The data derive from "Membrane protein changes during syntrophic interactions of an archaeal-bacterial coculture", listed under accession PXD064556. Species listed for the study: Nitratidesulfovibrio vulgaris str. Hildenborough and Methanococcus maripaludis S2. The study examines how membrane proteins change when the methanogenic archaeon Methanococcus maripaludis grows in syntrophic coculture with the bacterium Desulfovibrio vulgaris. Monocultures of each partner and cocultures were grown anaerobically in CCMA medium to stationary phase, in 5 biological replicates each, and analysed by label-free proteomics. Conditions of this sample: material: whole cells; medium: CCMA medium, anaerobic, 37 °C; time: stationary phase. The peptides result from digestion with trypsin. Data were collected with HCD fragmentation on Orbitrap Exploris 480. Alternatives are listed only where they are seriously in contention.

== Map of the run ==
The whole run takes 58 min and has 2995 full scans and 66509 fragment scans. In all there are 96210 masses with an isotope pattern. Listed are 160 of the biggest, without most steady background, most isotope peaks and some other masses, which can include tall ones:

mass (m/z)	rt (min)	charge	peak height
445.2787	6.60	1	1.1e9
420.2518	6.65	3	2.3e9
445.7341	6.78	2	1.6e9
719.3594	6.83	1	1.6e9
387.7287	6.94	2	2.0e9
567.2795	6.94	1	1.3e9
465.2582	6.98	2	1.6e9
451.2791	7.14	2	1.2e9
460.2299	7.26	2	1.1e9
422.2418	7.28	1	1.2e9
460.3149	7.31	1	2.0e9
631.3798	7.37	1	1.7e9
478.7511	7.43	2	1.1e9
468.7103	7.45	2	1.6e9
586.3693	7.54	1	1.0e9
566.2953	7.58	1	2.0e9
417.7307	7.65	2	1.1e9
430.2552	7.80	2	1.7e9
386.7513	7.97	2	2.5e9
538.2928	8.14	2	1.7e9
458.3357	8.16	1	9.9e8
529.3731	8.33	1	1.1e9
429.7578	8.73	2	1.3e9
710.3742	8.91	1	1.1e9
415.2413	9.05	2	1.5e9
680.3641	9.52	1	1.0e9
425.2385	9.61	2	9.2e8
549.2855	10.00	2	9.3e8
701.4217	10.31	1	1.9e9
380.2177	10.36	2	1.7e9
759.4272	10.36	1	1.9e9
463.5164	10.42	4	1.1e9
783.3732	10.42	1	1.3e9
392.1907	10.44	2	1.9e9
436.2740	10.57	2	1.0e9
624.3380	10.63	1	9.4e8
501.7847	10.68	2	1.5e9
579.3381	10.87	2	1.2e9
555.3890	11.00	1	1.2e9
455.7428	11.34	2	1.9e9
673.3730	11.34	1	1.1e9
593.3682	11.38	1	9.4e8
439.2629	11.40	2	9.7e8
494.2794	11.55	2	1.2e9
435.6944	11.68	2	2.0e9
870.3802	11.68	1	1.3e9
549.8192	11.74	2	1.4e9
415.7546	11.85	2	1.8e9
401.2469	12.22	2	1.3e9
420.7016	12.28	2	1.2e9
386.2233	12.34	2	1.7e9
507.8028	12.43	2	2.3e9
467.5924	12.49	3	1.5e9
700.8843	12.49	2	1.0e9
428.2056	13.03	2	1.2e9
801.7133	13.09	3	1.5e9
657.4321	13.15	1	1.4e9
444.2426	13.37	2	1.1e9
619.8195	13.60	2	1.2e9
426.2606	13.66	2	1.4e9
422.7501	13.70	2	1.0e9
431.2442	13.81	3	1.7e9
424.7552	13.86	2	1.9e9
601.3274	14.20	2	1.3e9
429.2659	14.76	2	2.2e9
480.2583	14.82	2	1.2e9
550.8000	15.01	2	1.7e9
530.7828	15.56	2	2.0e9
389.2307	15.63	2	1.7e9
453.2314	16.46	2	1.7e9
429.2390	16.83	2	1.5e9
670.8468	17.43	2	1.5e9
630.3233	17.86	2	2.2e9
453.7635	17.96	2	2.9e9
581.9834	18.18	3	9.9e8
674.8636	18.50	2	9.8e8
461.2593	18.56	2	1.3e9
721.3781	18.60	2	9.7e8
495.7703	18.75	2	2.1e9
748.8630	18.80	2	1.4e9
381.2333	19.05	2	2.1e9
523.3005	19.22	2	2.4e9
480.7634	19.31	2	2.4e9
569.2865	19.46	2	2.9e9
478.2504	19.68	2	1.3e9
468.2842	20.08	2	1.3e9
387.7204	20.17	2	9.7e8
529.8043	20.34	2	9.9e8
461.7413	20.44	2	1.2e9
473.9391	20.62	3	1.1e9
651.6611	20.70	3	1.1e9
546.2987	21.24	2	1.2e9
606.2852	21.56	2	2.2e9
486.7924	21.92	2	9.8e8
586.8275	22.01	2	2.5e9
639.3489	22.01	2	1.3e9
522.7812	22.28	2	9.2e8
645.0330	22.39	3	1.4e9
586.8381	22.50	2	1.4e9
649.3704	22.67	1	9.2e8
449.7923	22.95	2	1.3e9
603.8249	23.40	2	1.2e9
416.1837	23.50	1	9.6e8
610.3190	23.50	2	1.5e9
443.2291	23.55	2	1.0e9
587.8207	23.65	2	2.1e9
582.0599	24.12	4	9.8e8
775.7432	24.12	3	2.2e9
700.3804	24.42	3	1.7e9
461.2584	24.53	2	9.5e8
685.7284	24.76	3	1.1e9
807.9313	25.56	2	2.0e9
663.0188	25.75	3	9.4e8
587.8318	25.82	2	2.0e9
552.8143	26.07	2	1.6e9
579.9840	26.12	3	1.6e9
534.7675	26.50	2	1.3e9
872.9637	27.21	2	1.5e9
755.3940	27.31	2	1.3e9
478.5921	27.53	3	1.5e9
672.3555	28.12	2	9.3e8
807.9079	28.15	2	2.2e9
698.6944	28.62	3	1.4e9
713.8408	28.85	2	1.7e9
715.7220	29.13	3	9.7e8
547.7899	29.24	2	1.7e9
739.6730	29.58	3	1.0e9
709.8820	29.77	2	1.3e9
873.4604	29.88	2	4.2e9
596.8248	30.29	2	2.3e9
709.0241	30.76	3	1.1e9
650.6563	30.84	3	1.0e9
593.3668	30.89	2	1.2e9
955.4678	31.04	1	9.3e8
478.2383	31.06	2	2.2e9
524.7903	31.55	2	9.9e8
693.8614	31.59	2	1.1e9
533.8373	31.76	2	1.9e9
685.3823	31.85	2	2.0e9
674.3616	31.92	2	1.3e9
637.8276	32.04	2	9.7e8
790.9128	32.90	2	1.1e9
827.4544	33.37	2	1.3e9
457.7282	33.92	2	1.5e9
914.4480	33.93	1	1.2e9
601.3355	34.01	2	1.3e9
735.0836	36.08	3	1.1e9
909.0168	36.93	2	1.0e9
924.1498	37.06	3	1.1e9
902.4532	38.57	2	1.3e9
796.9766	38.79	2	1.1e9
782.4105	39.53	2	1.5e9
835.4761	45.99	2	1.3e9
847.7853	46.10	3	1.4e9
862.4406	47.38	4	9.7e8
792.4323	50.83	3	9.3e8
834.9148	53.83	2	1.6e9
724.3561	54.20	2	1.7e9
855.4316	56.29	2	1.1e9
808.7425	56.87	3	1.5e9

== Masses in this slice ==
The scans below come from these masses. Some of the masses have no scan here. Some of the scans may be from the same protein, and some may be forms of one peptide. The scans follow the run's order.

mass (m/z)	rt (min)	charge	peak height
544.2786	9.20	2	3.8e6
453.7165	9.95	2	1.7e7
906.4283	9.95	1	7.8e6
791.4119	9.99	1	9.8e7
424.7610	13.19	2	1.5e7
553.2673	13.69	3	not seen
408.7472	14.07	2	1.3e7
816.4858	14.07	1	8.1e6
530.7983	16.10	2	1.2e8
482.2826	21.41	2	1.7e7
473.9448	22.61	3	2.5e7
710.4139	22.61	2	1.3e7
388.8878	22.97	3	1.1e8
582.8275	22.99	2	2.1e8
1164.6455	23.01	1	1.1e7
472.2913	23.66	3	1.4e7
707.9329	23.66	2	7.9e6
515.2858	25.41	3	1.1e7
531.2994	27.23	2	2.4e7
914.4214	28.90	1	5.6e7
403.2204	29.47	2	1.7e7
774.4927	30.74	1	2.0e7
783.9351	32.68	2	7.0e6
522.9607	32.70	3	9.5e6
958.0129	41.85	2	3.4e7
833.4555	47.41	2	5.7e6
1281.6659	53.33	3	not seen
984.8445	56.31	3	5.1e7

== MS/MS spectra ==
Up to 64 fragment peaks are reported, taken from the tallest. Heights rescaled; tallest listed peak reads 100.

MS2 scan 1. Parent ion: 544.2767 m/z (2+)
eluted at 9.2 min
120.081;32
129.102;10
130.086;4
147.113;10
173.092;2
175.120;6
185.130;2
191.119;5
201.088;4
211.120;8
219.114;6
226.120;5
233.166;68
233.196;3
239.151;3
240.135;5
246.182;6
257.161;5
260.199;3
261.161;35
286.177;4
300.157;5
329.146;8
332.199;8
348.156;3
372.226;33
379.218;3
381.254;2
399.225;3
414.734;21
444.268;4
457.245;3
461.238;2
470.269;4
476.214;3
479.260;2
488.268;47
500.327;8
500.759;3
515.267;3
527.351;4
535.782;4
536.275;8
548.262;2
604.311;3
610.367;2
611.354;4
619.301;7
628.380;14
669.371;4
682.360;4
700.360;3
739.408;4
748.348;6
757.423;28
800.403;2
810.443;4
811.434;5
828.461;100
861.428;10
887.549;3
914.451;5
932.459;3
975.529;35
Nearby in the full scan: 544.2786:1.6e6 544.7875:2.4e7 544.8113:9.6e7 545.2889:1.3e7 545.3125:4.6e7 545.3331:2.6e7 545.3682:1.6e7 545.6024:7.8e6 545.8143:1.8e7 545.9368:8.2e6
Suggested sequence: no peptide assigned
A peptide near this m/z would explain some peaks: IFAEQKPQK/2 at m/z 544.81, with y1 = 147.113, b2 = 261.161, b3 = 332.199, y3 = 372.226, b4 = 461.238, y5 = 628.380, y6 = 757.423, y7 = 828.461, y8 = 975.529

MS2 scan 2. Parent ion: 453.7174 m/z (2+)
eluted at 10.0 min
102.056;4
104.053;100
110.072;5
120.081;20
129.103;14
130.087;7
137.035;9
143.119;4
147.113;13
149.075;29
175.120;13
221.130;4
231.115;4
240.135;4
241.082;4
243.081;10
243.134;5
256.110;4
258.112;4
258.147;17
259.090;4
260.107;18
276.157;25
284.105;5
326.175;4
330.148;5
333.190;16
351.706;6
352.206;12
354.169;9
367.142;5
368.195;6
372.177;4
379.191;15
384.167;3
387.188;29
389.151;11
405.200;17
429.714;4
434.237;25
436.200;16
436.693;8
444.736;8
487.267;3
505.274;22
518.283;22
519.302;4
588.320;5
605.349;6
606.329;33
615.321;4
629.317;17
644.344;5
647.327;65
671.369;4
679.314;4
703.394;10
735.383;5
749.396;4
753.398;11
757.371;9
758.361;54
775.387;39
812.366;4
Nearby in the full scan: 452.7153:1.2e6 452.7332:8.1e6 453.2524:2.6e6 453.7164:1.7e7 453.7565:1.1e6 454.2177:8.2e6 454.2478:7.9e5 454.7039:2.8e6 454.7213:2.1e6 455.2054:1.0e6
Suggested sequence: MQEIEEK
Chance of being right: 0.95
Alternative assignments: MGAEIEEK (0.05)
What each peak is (best match): imm(E) = 102.056, imm(M) = 104.053, y1-H2O = 129.103, y1-NH3 = 130.087, y1 = 147.113, b2-NH3 = 243.081, internal-EI = 243.134, y2-H2O = 258.147, b2 = 260.107, y2 = 276.157, internal-EIE-H2O = 354.169, internal-EIE = 372.177, y6-H2O²⁺ = 379.191, y3-H2O = 387.188, b3 = 389.151, y3 = 405.200, y4 = 518.283, y5-H2O = 629.317, y5 = 647.327, y6-H2O = 757.371, y6-NH3 = 758.361, y6 = 775.387

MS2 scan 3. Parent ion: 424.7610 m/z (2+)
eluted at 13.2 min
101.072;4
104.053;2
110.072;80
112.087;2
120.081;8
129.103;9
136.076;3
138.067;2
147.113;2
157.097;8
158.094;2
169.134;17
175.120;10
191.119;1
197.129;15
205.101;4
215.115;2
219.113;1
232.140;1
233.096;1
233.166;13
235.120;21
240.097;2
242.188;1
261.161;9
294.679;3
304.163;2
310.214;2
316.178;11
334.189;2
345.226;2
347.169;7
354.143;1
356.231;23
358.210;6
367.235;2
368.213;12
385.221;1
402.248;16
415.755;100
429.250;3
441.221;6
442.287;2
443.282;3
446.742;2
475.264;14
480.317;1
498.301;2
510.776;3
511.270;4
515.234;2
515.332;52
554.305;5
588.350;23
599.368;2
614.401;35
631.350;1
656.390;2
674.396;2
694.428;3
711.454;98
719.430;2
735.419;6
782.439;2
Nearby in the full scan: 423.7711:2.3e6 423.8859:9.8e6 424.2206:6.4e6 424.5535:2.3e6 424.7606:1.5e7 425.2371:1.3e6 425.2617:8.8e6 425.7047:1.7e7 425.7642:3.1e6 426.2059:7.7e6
Suggested sequence: HPVIGIGR
Chance of being right: 0.99
Alternative assignments: none found
What each peak is: imm(H) = 110.072, imm(R-NH3) = 112.087, y1-NH3 = 158.094, internal-PV-CO = 169.134, y1 = 175.120, internal-PV = 197.129, y2-NH3 = 215.115, y2 = 232.140, b2 = 235.120, internal-PVI = 310.214, b3-H2O = 316.178, b3 = 334.189, y3 = 345.226, y7²⁺ = 356.231, internal-PVIG = 367.235, y4-NH3 = 385.221, y4 = 402.248, parent-H2O²⁺ = 415.755, internal-PVIGI = 480.317, y5-NH3 = 498.301, y5 = 515.332, b6-H2O = 599.368, y6 = 614.401, b7-H2O = 656.390, b7 = 674.396, y7-NH3 = 694.428, y7 = 711.454

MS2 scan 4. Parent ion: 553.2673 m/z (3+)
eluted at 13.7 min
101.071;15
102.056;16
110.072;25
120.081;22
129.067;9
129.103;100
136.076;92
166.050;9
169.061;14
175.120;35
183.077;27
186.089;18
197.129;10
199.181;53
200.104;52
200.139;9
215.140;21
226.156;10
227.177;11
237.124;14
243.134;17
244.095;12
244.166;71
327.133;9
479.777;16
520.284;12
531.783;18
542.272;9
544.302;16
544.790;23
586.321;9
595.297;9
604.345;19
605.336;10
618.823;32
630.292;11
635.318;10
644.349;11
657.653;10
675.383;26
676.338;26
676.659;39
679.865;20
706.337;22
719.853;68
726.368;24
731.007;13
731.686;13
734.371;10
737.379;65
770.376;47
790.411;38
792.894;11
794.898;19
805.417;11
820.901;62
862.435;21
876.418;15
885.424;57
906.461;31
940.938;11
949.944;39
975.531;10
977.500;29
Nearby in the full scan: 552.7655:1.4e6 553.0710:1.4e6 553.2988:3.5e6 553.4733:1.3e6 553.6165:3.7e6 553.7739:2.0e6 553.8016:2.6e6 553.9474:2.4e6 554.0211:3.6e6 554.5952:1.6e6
Suggested sequence: unassigned
A peptide near this m/z would explain some peaks: KATAVDFEPK/2 at m/z 553.30, with b2 = 200.139, y2 = 244.166, b6 = 586.321, y6 = 734.371, b8 = 862.435, y8 = 906.461, y9 = 977.500

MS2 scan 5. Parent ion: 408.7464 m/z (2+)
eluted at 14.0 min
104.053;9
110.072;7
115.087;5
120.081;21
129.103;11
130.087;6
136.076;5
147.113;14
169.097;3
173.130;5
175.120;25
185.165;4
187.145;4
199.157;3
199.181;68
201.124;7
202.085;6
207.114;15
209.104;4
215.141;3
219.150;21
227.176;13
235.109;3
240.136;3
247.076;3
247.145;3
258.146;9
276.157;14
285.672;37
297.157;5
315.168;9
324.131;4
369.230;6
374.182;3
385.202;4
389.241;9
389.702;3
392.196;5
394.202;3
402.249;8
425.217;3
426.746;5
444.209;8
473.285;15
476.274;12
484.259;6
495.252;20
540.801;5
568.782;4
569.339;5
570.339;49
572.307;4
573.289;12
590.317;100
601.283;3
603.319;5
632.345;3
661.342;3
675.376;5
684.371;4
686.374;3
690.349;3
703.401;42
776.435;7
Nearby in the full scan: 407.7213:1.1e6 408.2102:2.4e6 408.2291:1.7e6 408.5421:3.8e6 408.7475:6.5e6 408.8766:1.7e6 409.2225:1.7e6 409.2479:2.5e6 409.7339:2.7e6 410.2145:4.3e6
Suggested sequence: LINSLEK
Chance of being right: 0.95
Alternative assignments: none found
What each peak is: y1-H2O = 129.103, y1-NH3 = 130.087, y1 = 147.113, internal-SL-CO = 173.130, a2 = 199.181, internal-SL = 201.124, internal-NS = 202.085, b2 = 227.176, y2-H2O = 258.146, y2 = 276.157, internal-INS-H2O = 297.157, internal-INS = 315.168, y3 = 389.241, internal-NSLE = 444.209, y4 = 476.274, y5-H2O = 572.307, y5-NH3 = 573.289, y5 = 590.317, y6-NH3 = 686.374, y6 = 703.401

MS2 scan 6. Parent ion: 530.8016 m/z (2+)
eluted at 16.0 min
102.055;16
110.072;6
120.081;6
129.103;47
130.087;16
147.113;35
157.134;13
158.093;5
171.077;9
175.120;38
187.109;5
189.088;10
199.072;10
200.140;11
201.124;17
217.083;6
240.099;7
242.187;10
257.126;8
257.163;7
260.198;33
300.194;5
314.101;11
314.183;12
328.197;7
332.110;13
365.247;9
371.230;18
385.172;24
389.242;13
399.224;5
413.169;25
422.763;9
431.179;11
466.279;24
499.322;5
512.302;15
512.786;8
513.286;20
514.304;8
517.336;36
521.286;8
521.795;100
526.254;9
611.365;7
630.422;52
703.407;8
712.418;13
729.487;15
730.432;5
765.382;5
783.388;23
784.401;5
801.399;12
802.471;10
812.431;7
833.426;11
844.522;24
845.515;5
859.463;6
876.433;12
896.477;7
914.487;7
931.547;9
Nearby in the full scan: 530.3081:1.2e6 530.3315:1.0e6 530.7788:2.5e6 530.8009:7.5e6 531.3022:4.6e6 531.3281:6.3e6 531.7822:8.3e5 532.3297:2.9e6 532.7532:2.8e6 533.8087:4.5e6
Suggested sequence: ESDVIKELK
Chance of being right: 0.99
Alternative assignments: none found
What each peak is: a1 = 102.055, y1-H2O = 129.103, y1-NH3 = 130.087, y1 = 147.113, a2 = 189.088, b2-H2O = 199.072, b2 = 217.083, y2-H2O = 242.187, y2 = 260.198, b3-H2O = 314.101, b3 = 332.110, y6²⁺ = 365.247, y3-H2O = 371.230, y3 = 389.242, b4-H2O = 413.169, y7²⁺ = 422.763, b4 = 431.179, y8²⁺ = 466.279, y4-H2O = 499.322, y4 = 517.336, parent-H2O²⁺ = 521.795, b5-H2O = 526.254, y5 = 630.422, y6 = 729.487, b7-H2O = 783.388, b7 = 801.399, y7 = 844.522, b8-H2O = 896.477, b8 = 914.487, y8 = 931.547

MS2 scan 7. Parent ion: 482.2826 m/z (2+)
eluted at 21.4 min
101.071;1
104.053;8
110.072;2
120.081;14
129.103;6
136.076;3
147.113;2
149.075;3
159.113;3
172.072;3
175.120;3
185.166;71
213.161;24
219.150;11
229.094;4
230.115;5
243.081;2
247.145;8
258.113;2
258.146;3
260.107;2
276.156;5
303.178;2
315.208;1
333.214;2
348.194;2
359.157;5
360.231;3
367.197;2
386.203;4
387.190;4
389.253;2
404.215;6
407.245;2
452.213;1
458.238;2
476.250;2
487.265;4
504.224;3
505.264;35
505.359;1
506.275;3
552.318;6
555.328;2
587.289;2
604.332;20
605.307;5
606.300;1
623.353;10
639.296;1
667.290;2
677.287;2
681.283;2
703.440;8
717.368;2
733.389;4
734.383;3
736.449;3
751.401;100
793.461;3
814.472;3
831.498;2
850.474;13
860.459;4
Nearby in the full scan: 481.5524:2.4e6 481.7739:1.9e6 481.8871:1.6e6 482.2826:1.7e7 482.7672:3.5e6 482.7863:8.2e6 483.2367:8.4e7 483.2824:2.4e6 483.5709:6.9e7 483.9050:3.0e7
Suggested sequence: LVFVTQEK
Chance of being right: 0.99
Alternative assignments: none found
What each peak is: imm(Q) = 101.071, imm(F) = 120.081, y1-H2O = 129.103, y1 = 147.113, a2 = 185.166, b2 = 213.161, internal-VF-CO = 219.150, internal-TQ = 230.115, internal-VF = 247.145, y2-H2O = 258.146, y2 = 276.156, internal-FVT = 348.194, internal-TQE = 359.157, b3 = 360.231, y6-H2O²⁺ = 367.197, y3-H2O = 386.203, y3-NH3 = 387.190, y3 = 404.215, internal-FVTQ = 476.250, y4 = 505.264, y5 = 604.332, y6-H2O = 733.389, y6 = 751.401, y7 = 850.474
Likely co-fragmented peptide: MQSGLLSVK/2 at m/z 481.77, with b2 = 260.107, y3 = 333.214, y7 = 703.440, b7 = 717.368, y8 = 831.498

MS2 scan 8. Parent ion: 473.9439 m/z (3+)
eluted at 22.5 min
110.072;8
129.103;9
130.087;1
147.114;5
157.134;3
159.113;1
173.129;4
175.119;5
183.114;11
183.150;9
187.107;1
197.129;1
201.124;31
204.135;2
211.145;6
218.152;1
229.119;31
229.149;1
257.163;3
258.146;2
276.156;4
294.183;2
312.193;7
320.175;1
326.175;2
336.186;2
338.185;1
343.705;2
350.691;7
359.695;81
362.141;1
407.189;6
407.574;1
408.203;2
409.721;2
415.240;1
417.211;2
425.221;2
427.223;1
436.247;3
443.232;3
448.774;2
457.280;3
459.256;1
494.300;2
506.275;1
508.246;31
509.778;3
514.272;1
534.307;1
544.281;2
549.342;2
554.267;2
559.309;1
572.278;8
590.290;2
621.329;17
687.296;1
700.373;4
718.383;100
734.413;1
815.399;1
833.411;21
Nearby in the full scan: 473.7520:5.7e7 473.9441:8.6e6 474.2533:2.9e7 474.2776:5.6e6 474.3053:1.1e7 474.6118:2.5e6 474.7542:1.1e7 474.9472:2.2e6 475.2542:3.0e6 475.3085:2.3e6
Suggested sequence: SLHSVPLHFVVKG
Chance of being right: 0.99
Alternative assignments: none found
What each peak is: imm(H) = 110.072, a2 = 173.129, b2-H2O = 183.114, y2-NH3 = 187.107, b2 = 201.124, y2 = 204.135, b3-H2O = 320.175, b3 = 338.185, y6²⁺ = 343.705, b4 = 425.221, b8²⁺ = 436.247, y8²⁺ = 448.774, b5-H2O = 506.275, b9²⁺ = 509.778, y5 = 549.342, b10²⁺ = 559.309, b6 = 621.329, b7 = 734.413
Likely co-fragmented peptide: IDPLTMEK/2 at m/z 473.75, with y1 = 147.114, b2 = 229.119, y2 = 276.156, b3 = 326.175, y4 = 508.246, y6 = 718.383, y7 = 833.411

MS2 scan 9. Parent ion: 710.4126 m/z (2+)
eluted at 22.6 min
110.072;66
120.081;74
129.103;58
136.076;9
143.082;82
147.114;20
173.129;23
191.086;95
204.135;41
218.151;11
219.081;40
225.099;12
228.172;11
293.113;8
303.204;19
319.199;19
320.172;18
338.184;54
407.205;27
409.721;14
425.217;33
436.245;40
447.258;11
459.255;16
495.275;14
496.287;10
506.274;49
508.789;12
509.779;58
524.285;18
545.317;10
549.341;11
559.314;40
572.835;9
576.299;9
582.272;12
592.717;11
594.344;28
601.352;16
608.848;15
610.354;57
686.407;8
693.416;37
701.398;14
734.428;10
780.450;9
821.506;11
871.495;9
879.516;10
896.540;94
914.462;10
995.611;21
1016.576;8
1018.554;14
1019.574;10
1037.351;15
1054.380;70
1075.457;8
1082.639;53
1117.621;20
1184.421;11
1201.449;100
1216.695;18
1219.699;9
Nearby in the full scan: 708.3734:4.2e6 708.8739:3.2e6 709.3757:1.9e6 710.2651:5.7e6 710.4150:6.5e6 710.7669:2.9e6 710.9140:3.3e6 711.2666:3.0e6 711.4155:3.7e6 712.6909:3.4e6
The same neutral mass as scan 8, at another charge and at about the same time. The peaks in common include scan 8's b3, b4, b7, b8²⁺, b9²⁺, b10²⁺, y2 and y5.
Suggested sequence: SLHSVPLHFVVKG
Chance of being right: 0.99
Alternative assignments: none found
What each peak is: imm(H) = 110.072, imm(F) = 120.081, a2 = 173.129, y2 = 204.135, internal-HS = 225.099, internal-VK = 228.172, y3 = 303.204, b3-H2O = 320.172, b3 = 338.184, b4-H2O = 407.205, b4 = 425.217, b8²⁺ = 436.245, internal-PLHF = 495.275, a5 = 496.287, b5-H2O = 506.274, b9²⁺ = 509.779, b5 = 524.285, y5 = 549.341, b10²⁺ = 559.314, internal-PLHFV = 594.344, y11-H2O²⁺ = 601.352, b11²⁺ = 608.848, y11²⁺ = 610.354, y6 = 686.407, internal-PLHFVV = 693.416, b7 = 734.428, y8-NH3 = 879.516, y8 = 896.540, y9 = 995.611, b9 = 1018.554, y10 = 1082.639, b10 = 1117.621, b11 = 1216.695, y11 = 1219.699

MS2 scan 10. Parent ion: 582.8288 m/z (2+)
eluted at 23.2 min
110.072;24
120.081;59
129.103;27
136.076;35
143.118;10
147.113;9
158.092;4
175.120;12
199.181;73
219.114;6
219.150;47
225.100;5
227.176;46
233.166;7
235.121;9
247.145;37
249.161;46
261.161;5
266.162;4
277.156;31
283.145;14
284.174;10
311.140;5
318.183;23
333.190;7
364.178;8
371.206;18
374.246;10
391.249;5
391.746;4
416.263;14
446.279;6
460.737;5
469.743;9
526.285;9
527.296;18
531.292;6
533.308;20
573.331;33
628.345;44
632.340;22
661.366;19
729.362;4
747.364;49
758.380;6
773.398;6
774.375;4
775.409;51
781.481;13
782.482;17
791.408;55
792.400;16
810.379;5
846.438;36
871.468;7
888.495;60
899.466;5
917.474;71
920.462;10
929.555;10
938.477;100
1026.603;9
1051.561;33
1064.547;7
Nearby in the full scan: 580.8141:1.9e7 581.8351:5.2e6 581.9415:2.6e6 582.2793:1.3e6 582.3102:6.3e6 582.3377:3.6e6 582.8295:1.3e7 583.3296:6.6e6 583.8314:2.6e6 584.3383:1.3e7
Suggested sequence: IYLNQSLTGR
Chance of being right: 0.99
Alternative assignments: none found
What each peak is: imm(Y) = 136.076, y1-NH3 = 158.092, y1 = 175.120, a2 = 249.161, b2 = 277.156, y3 = 333.190, y4 = 446.279, y9²⁺ = 526.285, y5 = 533.308, b5 = 632.340, y6 = 661.366, y7-NH3 = 758.380, y7 = 775.409, y8-NH3 = 871.468, y8 = 888.495, y9 = 1051.561
Likely co-fragmented peptide: ILFYTGVSHK/2 at m/z 582.83, with y1 = 147.113, b2 = 227.176, y2 = 284.174, y3 = 371.206, b3 = 374.246, y5 = 527.296, y6 = 628.345, y7 = 791.408, y8 = 938.477

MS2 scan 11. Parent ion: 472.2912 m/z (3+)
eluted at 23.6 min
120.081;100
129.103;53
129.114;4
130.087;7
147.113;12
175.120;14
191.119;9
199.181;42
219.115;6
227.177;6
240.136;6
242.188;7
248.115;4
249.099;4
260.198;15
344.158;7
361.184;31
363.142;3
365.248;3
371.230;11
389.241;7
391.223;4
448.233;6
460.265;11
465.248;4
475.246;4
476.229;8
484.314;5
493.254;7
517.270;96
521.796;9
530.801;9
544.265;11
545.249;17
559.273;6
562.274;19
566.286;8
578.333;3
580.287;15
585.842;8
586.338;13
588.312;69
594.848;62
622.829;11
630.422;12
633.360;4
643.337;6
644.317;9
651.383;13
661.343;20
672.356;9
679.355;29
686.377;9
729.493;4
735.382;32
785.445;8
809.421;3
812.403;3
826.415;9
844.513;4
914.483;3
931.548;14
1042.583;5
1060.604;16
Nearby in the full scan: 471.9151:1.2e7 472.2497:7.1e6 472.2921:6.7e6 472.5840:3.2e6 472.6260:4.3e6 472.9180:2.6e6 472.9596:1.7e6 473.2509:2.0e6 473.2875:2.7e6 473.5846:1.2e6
Relative to scan 6, the neutral mass is about 354.26 Da heavier. Shared peaks include scan 6's y1, y2, y3, y5, y6, y6²⁺, y7 and y8. Shifted by that mass: scan 6's b3 to 686.377 (b6 here), b4 to 785.445 (b7 here).
Suggested sequence: LIKESDVIKELK
Chance of being right: 0.99
Alternative assignments: none found
What each peak is: y1-H2O = 129.103, y1-NH3 = 130.087, y1 = 147.113, a2 = 199.181, b2 = 227.177, y2-H2O = 242.188, y2 = 260.198, y6²⁺ = 365.248, y3-H2O = 371.230, y3 = 389.241, b4 = 484.314, y9-H2O²⁺ = 521.796, y9²⁺ = 530.801, b10²⁺ = 578.333, y10-H2O²⁺ = 585.842, y10-NH3²⁺ = 586.338, y10²⁺ = 594.848, y5 = 630.422, y11²⁺ = 651.383, b6 = 686.377, y6 = 729.493, b7 = 785.445, y7 = 844.513, y8 = 931.548, y9-H2O = 1042.583, y9 = 1060.604

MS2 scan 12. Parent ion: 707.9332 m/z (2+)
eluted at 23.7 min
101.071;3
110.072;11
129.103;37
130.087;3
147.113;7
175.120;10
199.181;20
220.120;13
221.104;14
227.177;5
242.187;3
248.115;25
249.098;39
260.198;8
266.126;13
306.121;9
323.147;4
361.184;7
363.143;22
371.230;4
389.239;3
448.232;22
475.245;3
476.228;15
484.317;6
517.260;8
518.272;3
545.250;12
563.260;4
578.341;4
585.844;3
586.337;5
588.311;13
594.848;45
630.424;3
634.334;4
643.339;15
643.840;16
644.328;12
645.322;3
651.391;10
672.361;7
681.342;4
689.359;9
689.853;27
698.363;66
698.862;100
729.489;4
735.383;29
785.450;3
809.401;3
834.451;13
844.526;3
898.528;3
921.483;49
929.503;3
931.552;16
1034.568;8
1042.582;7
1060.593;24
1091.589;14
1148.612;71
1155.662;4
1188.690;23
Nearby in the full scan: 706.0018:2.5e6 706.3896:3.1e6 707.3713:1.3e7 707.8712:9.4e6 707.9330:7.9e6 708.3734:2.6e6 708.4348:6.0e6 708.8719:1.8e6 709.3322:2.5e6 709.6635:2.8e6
The same neutral mass as scan 11, at another charge and at about the same time. Recurring here: scan 11's y3, y5, y6, y7, y8, y9, y10²⁺ and y11²⁺.
Suggested sequence: LIKESDVIKELK
Chance of being right: 0.99
Alternative assignments: none found
What each peak is: y1-H2O = 129.103, y1-NH3 = 130.087, y1 = 147.113, a2 = 199.181, b2 = 227.177, y2-H2O = 242.187, y2 = 260.198, y3-H2O = 371.230, y3 = 389.239, b4 = 484.317, b10²⁺ = 578.341, y10-H2O²⁺ = 585.844, y10-NH3²⁺ = 586.337, y10²⁺ = 594.848, y5 = 630.424, y11²⁺ = 651.391, y6 = 729.489, b7 = 785.450, y7 = 844.526, b8 = 898.528, y8 = 931.552, y9-H2O = 1042.582, y9 = 1060.593, b10 = 1155.662, y10 = 1188.690

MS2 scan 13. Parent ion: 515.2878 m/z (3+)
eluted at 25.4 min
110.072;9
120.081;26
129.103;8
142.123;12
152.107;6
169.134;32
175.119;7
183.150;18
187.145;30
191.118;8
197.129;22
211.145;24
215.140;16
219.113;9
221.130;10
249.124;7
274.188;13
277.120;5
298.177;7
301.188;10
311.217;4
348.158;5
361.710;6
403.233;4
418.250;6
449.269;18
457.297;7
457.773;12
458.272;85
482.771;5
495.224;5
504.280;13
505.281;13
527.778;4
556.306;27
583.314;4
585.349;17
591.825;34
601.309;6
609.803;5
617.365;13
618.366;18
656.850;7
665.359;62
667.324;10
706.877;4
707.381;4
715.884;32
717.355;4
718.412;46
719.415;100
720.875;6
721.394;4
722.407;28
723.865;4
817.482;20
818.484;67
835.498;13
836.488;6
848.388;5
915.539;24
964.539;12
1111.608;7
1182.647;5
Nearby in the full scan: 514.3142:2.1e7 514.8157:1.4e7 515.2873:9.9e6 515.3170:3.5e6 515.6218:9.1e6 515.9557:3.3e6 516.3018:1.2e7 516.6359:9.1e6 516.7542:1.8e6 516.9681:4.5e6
Suggested sequence: LTFAFELHQRPGK
Chance of being right: 0.99
Alternative assignments: none found
What each peak is: imm(H) = 110.072, imm(F) = 120.081, y1-H2O = 129.103, a2 = 187.145, b2-H2O = 197.129, b2 = 215.140, y3 = 301.188, internal-AFE = 348.158, y6²⁺ = 361.710, y7²⁺ = 418.250, y8²⁺ = 482.771, internal-FAFE = 495.224, y9²⁺ = 556.306, y10-NH3²⁺ = 583.314, y5 = 585.349, y10²⁺ = 591.825, y11-NH3²⁺ = 656.850, y11²⁺ = 665.359, y12-H2O²⁺ = 706.877, y12-H2O²⁺ iso1 = 707.381, y12²⁺ = 715.884, y6 = 722.407, y7 = 835.498, y8 = 964.539, y9 = 1111.608, y10 = 1182.647
Likely co-fragmented peptide: LPVTLTEVR/2 at m/z 514.31, with y1 = 175.119, b2 = 211.145, y2 = 274.188, y3 = 403.233, y4 = 504.280, y5 = 617.365, y6 = 718.412, y7 = 817.482

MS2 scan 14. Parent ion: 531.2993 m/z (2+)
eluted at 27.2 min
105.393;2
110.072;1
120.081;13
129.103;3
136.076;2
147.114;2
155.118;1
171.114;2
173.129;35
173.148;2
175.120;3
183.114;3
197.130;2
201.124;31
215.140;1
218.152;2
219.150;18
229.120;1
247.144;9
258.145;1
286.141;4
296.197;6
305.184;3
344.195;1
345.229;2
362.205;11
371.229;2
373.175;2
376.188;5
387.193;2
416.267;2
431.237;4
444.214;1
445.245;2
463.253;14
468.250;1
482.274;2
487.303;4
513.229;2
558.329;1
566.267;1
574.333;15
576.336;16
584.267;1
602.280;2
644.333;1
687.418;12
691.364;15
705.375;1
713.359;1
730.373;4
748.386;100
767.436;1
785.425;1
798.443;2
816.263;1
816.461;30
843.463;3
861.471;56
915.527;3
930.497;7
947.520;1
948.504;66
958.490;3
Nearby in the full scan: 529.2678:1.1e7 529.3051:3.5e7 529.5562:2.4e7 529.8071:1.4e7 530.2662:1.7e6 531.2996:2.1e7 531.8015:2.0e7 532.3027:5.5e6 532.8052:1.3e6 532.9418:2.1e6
Suggested sequence: ISIGDLTGSAK
Chance of being right: 0.99
Alternative assignments: none found
What each peak is: y1-H2O = 129.103, y1 = 147.114, internal-IG = 171.114, a2 = 173.129, b2-H2O = 183.114, internal-LT-H2O = 197.130, b2 = 201.124, internal-LT = 215.140, y2 = 218.152, internal-DL = 229.120, internal-SIG = 258.145, internal-IGD = 286.141, b3-H2O = 296.197, y3 = 305.184, y4-H2O = 344.195, y4 = 362.205, b4 = 371.229, internal-SIGD = 373.175, y9²⁺ = 431.237, y5-H2O = 445.245, y5 = 463.253, b5-H2O = 468.250, y6-H2O = 558.329, y6 = 576.336, y7 = 691.364, y8-H2O = 730.373, y8 = 748.386, y9-H2O = 843.463, y9 = 861.471, y10-H2O = 930.497, y10 = 948.504

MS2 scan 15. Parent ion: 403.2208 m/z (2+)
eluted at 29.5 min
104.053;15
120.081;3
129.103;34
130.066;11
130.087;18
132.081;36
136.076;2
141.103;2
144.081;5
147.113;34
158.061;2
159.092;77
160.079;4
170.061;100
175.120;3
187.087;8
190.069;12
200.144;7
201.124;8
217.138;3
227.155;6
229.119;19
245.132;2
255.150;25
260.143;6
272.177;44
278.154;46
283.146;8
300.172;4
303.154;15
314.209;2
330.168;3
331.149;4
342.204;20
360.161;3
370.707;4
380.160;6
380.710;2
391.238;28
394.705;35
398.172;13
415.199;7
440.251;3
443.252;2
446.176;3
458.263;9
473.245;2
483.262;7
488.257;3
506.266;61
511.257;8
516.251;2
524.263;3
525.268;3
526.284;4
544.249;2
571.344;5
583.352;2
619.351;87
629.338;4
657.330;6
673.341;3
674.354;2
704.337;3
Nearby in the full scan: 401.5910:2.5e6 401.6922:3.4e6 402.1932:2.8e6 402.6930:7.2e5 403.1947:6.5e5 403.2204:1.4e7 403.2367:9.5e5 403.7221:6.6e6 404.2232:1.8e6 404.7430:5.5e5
Suggested sequence: not identified

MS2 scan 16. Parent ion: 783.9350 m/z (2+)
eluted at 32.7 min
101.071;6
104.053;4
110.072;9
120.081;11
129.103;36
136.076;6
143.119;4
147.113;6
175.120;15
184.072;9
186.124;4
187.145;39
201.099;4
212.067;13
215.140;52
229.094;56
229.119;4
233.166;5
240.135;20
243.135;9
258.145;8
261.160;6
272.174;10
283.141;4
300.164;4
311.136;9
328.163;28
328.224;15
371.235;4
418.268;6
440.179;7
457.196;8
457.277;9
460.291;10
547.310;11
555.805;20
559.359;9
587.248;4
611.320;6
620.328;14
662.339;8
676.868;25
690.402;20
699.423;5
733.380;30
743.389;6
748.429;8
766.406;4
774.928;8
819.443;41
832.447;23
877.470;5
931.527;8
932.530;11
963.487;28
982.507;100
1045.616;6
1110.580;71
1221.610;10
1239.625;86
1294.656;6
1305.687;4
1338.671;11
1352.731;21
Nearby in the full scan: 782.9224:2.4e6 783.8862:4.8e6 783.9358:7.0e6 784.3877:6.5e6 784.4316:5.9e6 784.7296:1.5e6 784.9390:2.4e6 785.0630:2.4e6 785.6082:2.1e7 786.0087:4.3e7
Suggested sequence: TLIEKYEMVLTAR
Chance of being right: 0.99
Alternative assignments: none found
What each peak is: imm(M) = 104.053, imm(Y) = 136.076, y1 = 175.120, a2 = 187.145, b2 = 215.140, internal-EK-H2O = 240.135, internal-IE = 243.135, internal-EK = 258.145, b3 = 328.224, y4 = 460.291, y9²⁺ = 555.805, y5 = 559.359, y10-H2O²⁺ = 611.320, y10²⁺ = 620.328, y11²⁺ = 676.868, y6 = 690.402, b6 = 748.429, parent-H2O²⁺ = 774.928, y7 = 819.443, b7 = 877.470, y8 = 982.507, y11 = 1352.731
Likely co-fragmented peptide: NNVEFMVADEASLK/2 at m/z 783.88, with y1 = 147.113, b2 = 229.094, b3 = 328.163, y4 = 418.268, y5 = 547.310, y6 = 662.339, y7 = 733.380, y8 = 832.447, y9 = 963.487, y12 = 1338.671

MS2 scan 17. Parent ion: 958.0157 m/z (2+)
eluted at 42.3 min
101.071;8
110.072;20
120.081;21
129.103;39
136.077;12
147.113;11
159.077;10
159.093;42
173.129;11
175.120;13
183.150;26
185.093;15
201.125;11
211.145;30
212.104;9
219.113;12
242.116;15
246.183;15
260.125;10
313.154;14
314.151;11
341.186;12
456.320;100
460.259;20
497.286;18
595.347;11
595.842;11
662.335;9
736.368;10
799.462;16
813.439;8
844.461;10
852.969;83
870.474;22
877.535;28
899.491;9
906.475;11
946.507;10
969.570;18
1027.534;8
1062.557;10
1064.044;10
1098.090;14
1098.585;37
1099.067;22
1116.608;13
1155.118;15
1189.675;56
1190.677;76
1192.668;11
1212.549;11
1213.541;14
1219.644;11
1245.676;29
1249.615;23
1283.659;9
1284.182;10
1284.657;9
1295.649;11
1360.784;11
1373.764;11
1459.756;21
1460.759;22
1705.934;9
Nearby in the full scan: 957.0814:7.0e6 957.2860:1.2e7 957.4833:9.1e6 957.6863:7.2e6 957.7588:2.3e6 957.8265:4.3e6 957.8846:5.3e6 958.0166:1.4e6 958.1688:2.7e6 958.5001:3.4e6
Suggested sequence: not identified

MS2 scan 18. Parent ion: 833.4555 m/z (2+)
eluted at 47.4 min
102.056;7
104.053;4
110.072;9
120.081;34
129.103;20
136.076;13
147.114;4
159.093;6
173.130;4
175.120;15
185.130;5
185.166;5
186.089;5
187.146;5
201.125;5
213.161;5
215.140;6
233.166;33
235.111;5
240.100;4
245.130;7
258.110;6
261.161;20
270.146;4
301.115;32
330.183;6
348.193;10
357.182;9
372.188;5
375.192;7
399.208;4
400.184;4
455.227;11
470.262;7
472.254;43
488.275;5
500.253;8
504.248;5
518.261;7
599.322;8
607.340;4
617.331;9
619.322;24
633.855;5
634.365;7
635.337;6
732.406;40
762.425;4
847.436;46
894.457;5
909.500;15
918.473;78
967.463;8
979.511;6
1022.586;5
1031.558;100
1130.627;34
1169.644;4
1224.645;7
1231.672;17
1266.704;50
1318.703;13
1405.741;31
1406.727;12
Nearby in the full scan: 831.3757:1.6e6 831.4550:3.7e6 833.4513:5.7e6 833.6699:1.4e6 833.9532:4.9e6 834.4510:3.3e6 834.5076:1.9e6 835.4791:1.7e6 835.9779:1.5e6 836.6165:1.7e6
Suggested sequence: LFSSTVLADLFPAER
Chance of being right: 0.99
Alternative assignments: none found
What each peak is: imm(E) = 102.056, imm(F) = 120.081, internal-TV-CO = 173.130, y1 = 175.120, internal-LA = 185.130, internal-VL-CO = 185.166, internal-TV = 201.125, internal-VL = 213.161, a2 = 233.166, internal-FS = 235.111, internal-FP = 245.130, b2 = 261.161, b3-H2O = 330.183, b3 = 348.193, y4-NH3 = 455.227, y4 = 472.254, b5-H2O = 518.261, y11-H2O²⁺ = 607.340, b6-H2O = 617.331, y5 = 619.322, b6 = 635.337, y6 = 732.406, y7 = 847.436, y8 = 918.473, y9 = 1031.558, y10 = 1130.627, y11 = 1231.672, y12 = 1318.703, y13 = 1405.741
Likely co-fragmented peptide: ANDVPFIFQAAVFAR/2 at m/z 833.45, with b2 = 186.089, b3 = 301.115, b4 = 400.184, y6 = 634.365, y7 = 762.425, y8 = 909.500, y9 = 1022.586, y10 = 1169.644, y11 = 1266.704

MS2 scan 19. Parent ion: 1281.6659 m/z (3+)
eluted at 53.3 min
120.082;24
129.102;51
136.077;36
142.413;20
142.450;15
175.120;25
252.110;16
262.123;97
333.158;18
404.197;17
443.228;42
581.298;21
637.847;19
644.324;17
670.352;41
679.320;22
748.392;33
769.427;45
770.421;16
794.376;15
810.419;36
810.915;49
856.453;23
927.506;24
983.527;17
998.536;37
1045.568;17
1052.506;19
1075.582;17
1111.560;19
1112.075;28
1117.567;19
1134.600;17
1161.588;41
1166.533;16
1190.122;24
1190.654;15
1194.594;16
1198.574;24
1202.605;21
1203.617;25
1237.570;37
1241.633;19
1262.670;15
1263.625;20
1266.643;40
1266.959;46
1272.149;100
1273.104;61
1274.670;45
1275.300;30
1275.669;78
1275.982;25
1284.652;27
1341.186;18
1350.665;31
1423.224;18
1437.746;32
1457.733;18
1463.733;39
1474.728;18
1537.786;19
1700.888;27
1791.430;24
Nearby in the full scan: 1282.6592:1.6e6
Suggested sequence: unidentified

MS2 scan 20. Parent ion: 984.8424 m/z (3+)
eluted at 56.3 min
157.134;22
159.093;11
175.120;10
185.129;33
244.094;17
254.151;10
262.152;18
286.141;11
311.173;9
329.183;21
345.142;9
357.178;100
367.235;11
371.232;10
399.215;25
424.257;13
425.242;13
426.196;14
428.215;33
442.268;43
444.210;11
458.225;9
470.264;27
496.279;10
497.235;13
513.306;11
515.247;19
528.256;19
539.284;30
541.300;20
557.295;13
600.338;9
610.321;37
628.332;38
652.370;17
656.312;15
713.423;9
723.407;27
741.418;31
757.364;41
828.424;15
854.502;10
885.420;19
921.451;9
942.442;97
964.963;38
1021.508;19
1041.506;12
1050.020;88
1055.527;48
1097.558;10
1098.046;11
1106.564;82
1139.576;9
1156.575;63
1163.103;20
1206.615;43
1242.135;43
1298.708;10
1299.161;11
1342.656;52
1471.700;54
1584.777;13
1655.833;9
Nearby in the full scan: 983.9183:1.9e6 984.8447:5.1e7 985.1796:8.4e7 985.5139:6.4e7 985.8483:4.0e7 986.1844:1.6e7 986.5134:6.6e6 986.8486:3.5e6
Suggested sequence: LAGDIASILGISADAIEWTLGQTQEHSR
Chance of being right: 0.99
Alternative assignments: none found
What each peak is: a2 = 157.134, imm(W) = 159.093, y1 = 175.120, b2 = 185.129, internal-AGD = 244.094, y2 = 262.152, internal-GDI = 286.141, a4 = 329.183, internal-SADA = 345.142, b4 = 357.178, internal-SILG = 371.232, y3 = 399.215, a5 = 442.268, b5 = 470.264, a6 = 513.306, y4 = 528.256, b6 = 541.300, a7 = 600.338, b7-H2O = 610.321, b7 = 628.332, y5 = 656.312, a8 = 713.423, b8-H2O = 723.407, b8 = 741.418, y6 = 757.364, b9 = 854.502, y7 = 885.420, y16²⁺ = 921.451, y8 = 942.442, y17²⁺ = 964.963, y18²⁺ = 1021.508, y19-NH3²⁺ = 1041.506, y19²⁺ = 1050.020, y9 = 1055.527, y20-H2O²⁺ = 1097.558, y20-NH3²⁺ = 1098.046, y20²⁺ = 1106.564, y10 = 1156.575, y21²⁺ = 1163.103, y22²⁺ = 1206.615, y23²⁺ = 1242.135, y11 = 1342.656, y12 = 1471.700, y13 = 1584.777, y14 = 1655.833

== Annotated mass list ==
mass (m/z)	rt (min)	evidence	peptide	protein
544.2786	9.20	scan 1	not assigned	-
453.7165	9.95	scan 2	MQEIEEK	Uncharacterized protein (Q6LZZ4)
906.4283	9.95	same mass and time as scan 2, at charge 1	MQEIEEK	Uncharacterized protein (Q6LZZ4)
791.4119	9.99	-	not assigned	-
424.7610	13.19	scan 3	HPVIGIGR	Pancreas/duodenum homeobox protein 1 (Q72BE4)
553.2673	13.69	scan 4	not assigned	-
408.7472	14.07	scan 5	LINSLEK	Uncharacterized protein (Q6LZZ4)
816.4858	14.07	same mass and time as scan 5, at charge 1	LINSLEK	Uncharacterized protein (Q6LZZ4)
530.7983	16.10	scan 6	ESDVIKELK	Uncharacterized protein (Q6LZZ4)
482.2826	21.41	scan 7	LVFVTQEK	Pancreas/duodenum homeobox protein 1 (Q72BE4)
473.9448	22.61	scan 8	SLHSVPLHFVVKG	Pancreas/duodenum homeobox protein 1 (Q72BE4)
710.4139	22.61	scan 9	SLHSVPLHFVVKG	Pancreas/duodenum homeobox protein 1 (Q72BE4)
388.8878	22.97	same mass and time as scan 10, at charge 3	IYLNQSLTGR	Uncharacterized protein (Q6LZZ4)
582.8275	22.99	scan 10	IYLNQSLTGR	Uncharacterized protein (Q6LZZ4)
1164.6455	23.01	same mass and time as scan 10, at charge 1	IYLNQSLTGR	Uncharacterized protein (Q6LZZ4)
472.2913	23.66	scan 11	LIKESDVIKELK	Uncharacterized protein (Q6LZZ4)
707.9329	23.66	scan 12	LIKESDVIKELK	Uncharacterized protein (Q6LZZ4)
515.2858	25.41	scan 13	LTFAFELHQRPGK	Pancreas/duodenum homeobox protein 1 (Q72BE4)
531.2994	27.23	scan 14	ISIGDLTGSAK	Uncharacterized protein (Q6LZZ4)
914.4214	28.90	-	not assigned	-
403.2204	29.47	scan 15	not assigned	-
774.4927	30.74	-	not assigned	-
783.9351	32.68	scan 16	TLIEKYEMVLTAR	Uncharacterized protein (Q6LZZ4)
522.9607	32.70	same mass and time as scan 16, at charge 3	TLIEKYEMVLTAR	Uncharacterized protein (Q6LZZ4)
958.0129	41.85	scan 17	not assigned	-
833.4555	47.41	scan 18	LFSSTVLADLFPAER	Pancreas/duodenum homeobox protein 1 (Q72BE4)
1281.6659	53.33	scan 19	not assigned	-
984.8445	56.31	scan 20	LAGDIASILGISADAIEWTLGQTQEHSR	Pancreas/duodenum homeobox protein 1 (Q72BE4)

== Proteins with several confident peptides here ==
- Scans 2, 5, 6, 10, 11, 12, 14 and 16: 7 peptides of Uncharacterized protein (MMP0479, Q6LZZ4, Methanococcus maripaludis). These scans cover residues 1-14, 17-29, 75-85 and 93-114 of its 136 residues.
- Scans 3, 7, 8, 9, 13, 18 and 20: 6 peptides of Pancreas/duodenum homeobox protein 1 (DVU_1692, Q72BE4, Nitratidesulfovibrio vulgaris). These scans cover residues 9-23, 44-51, 54-66 and 83-131 of its 131 residues.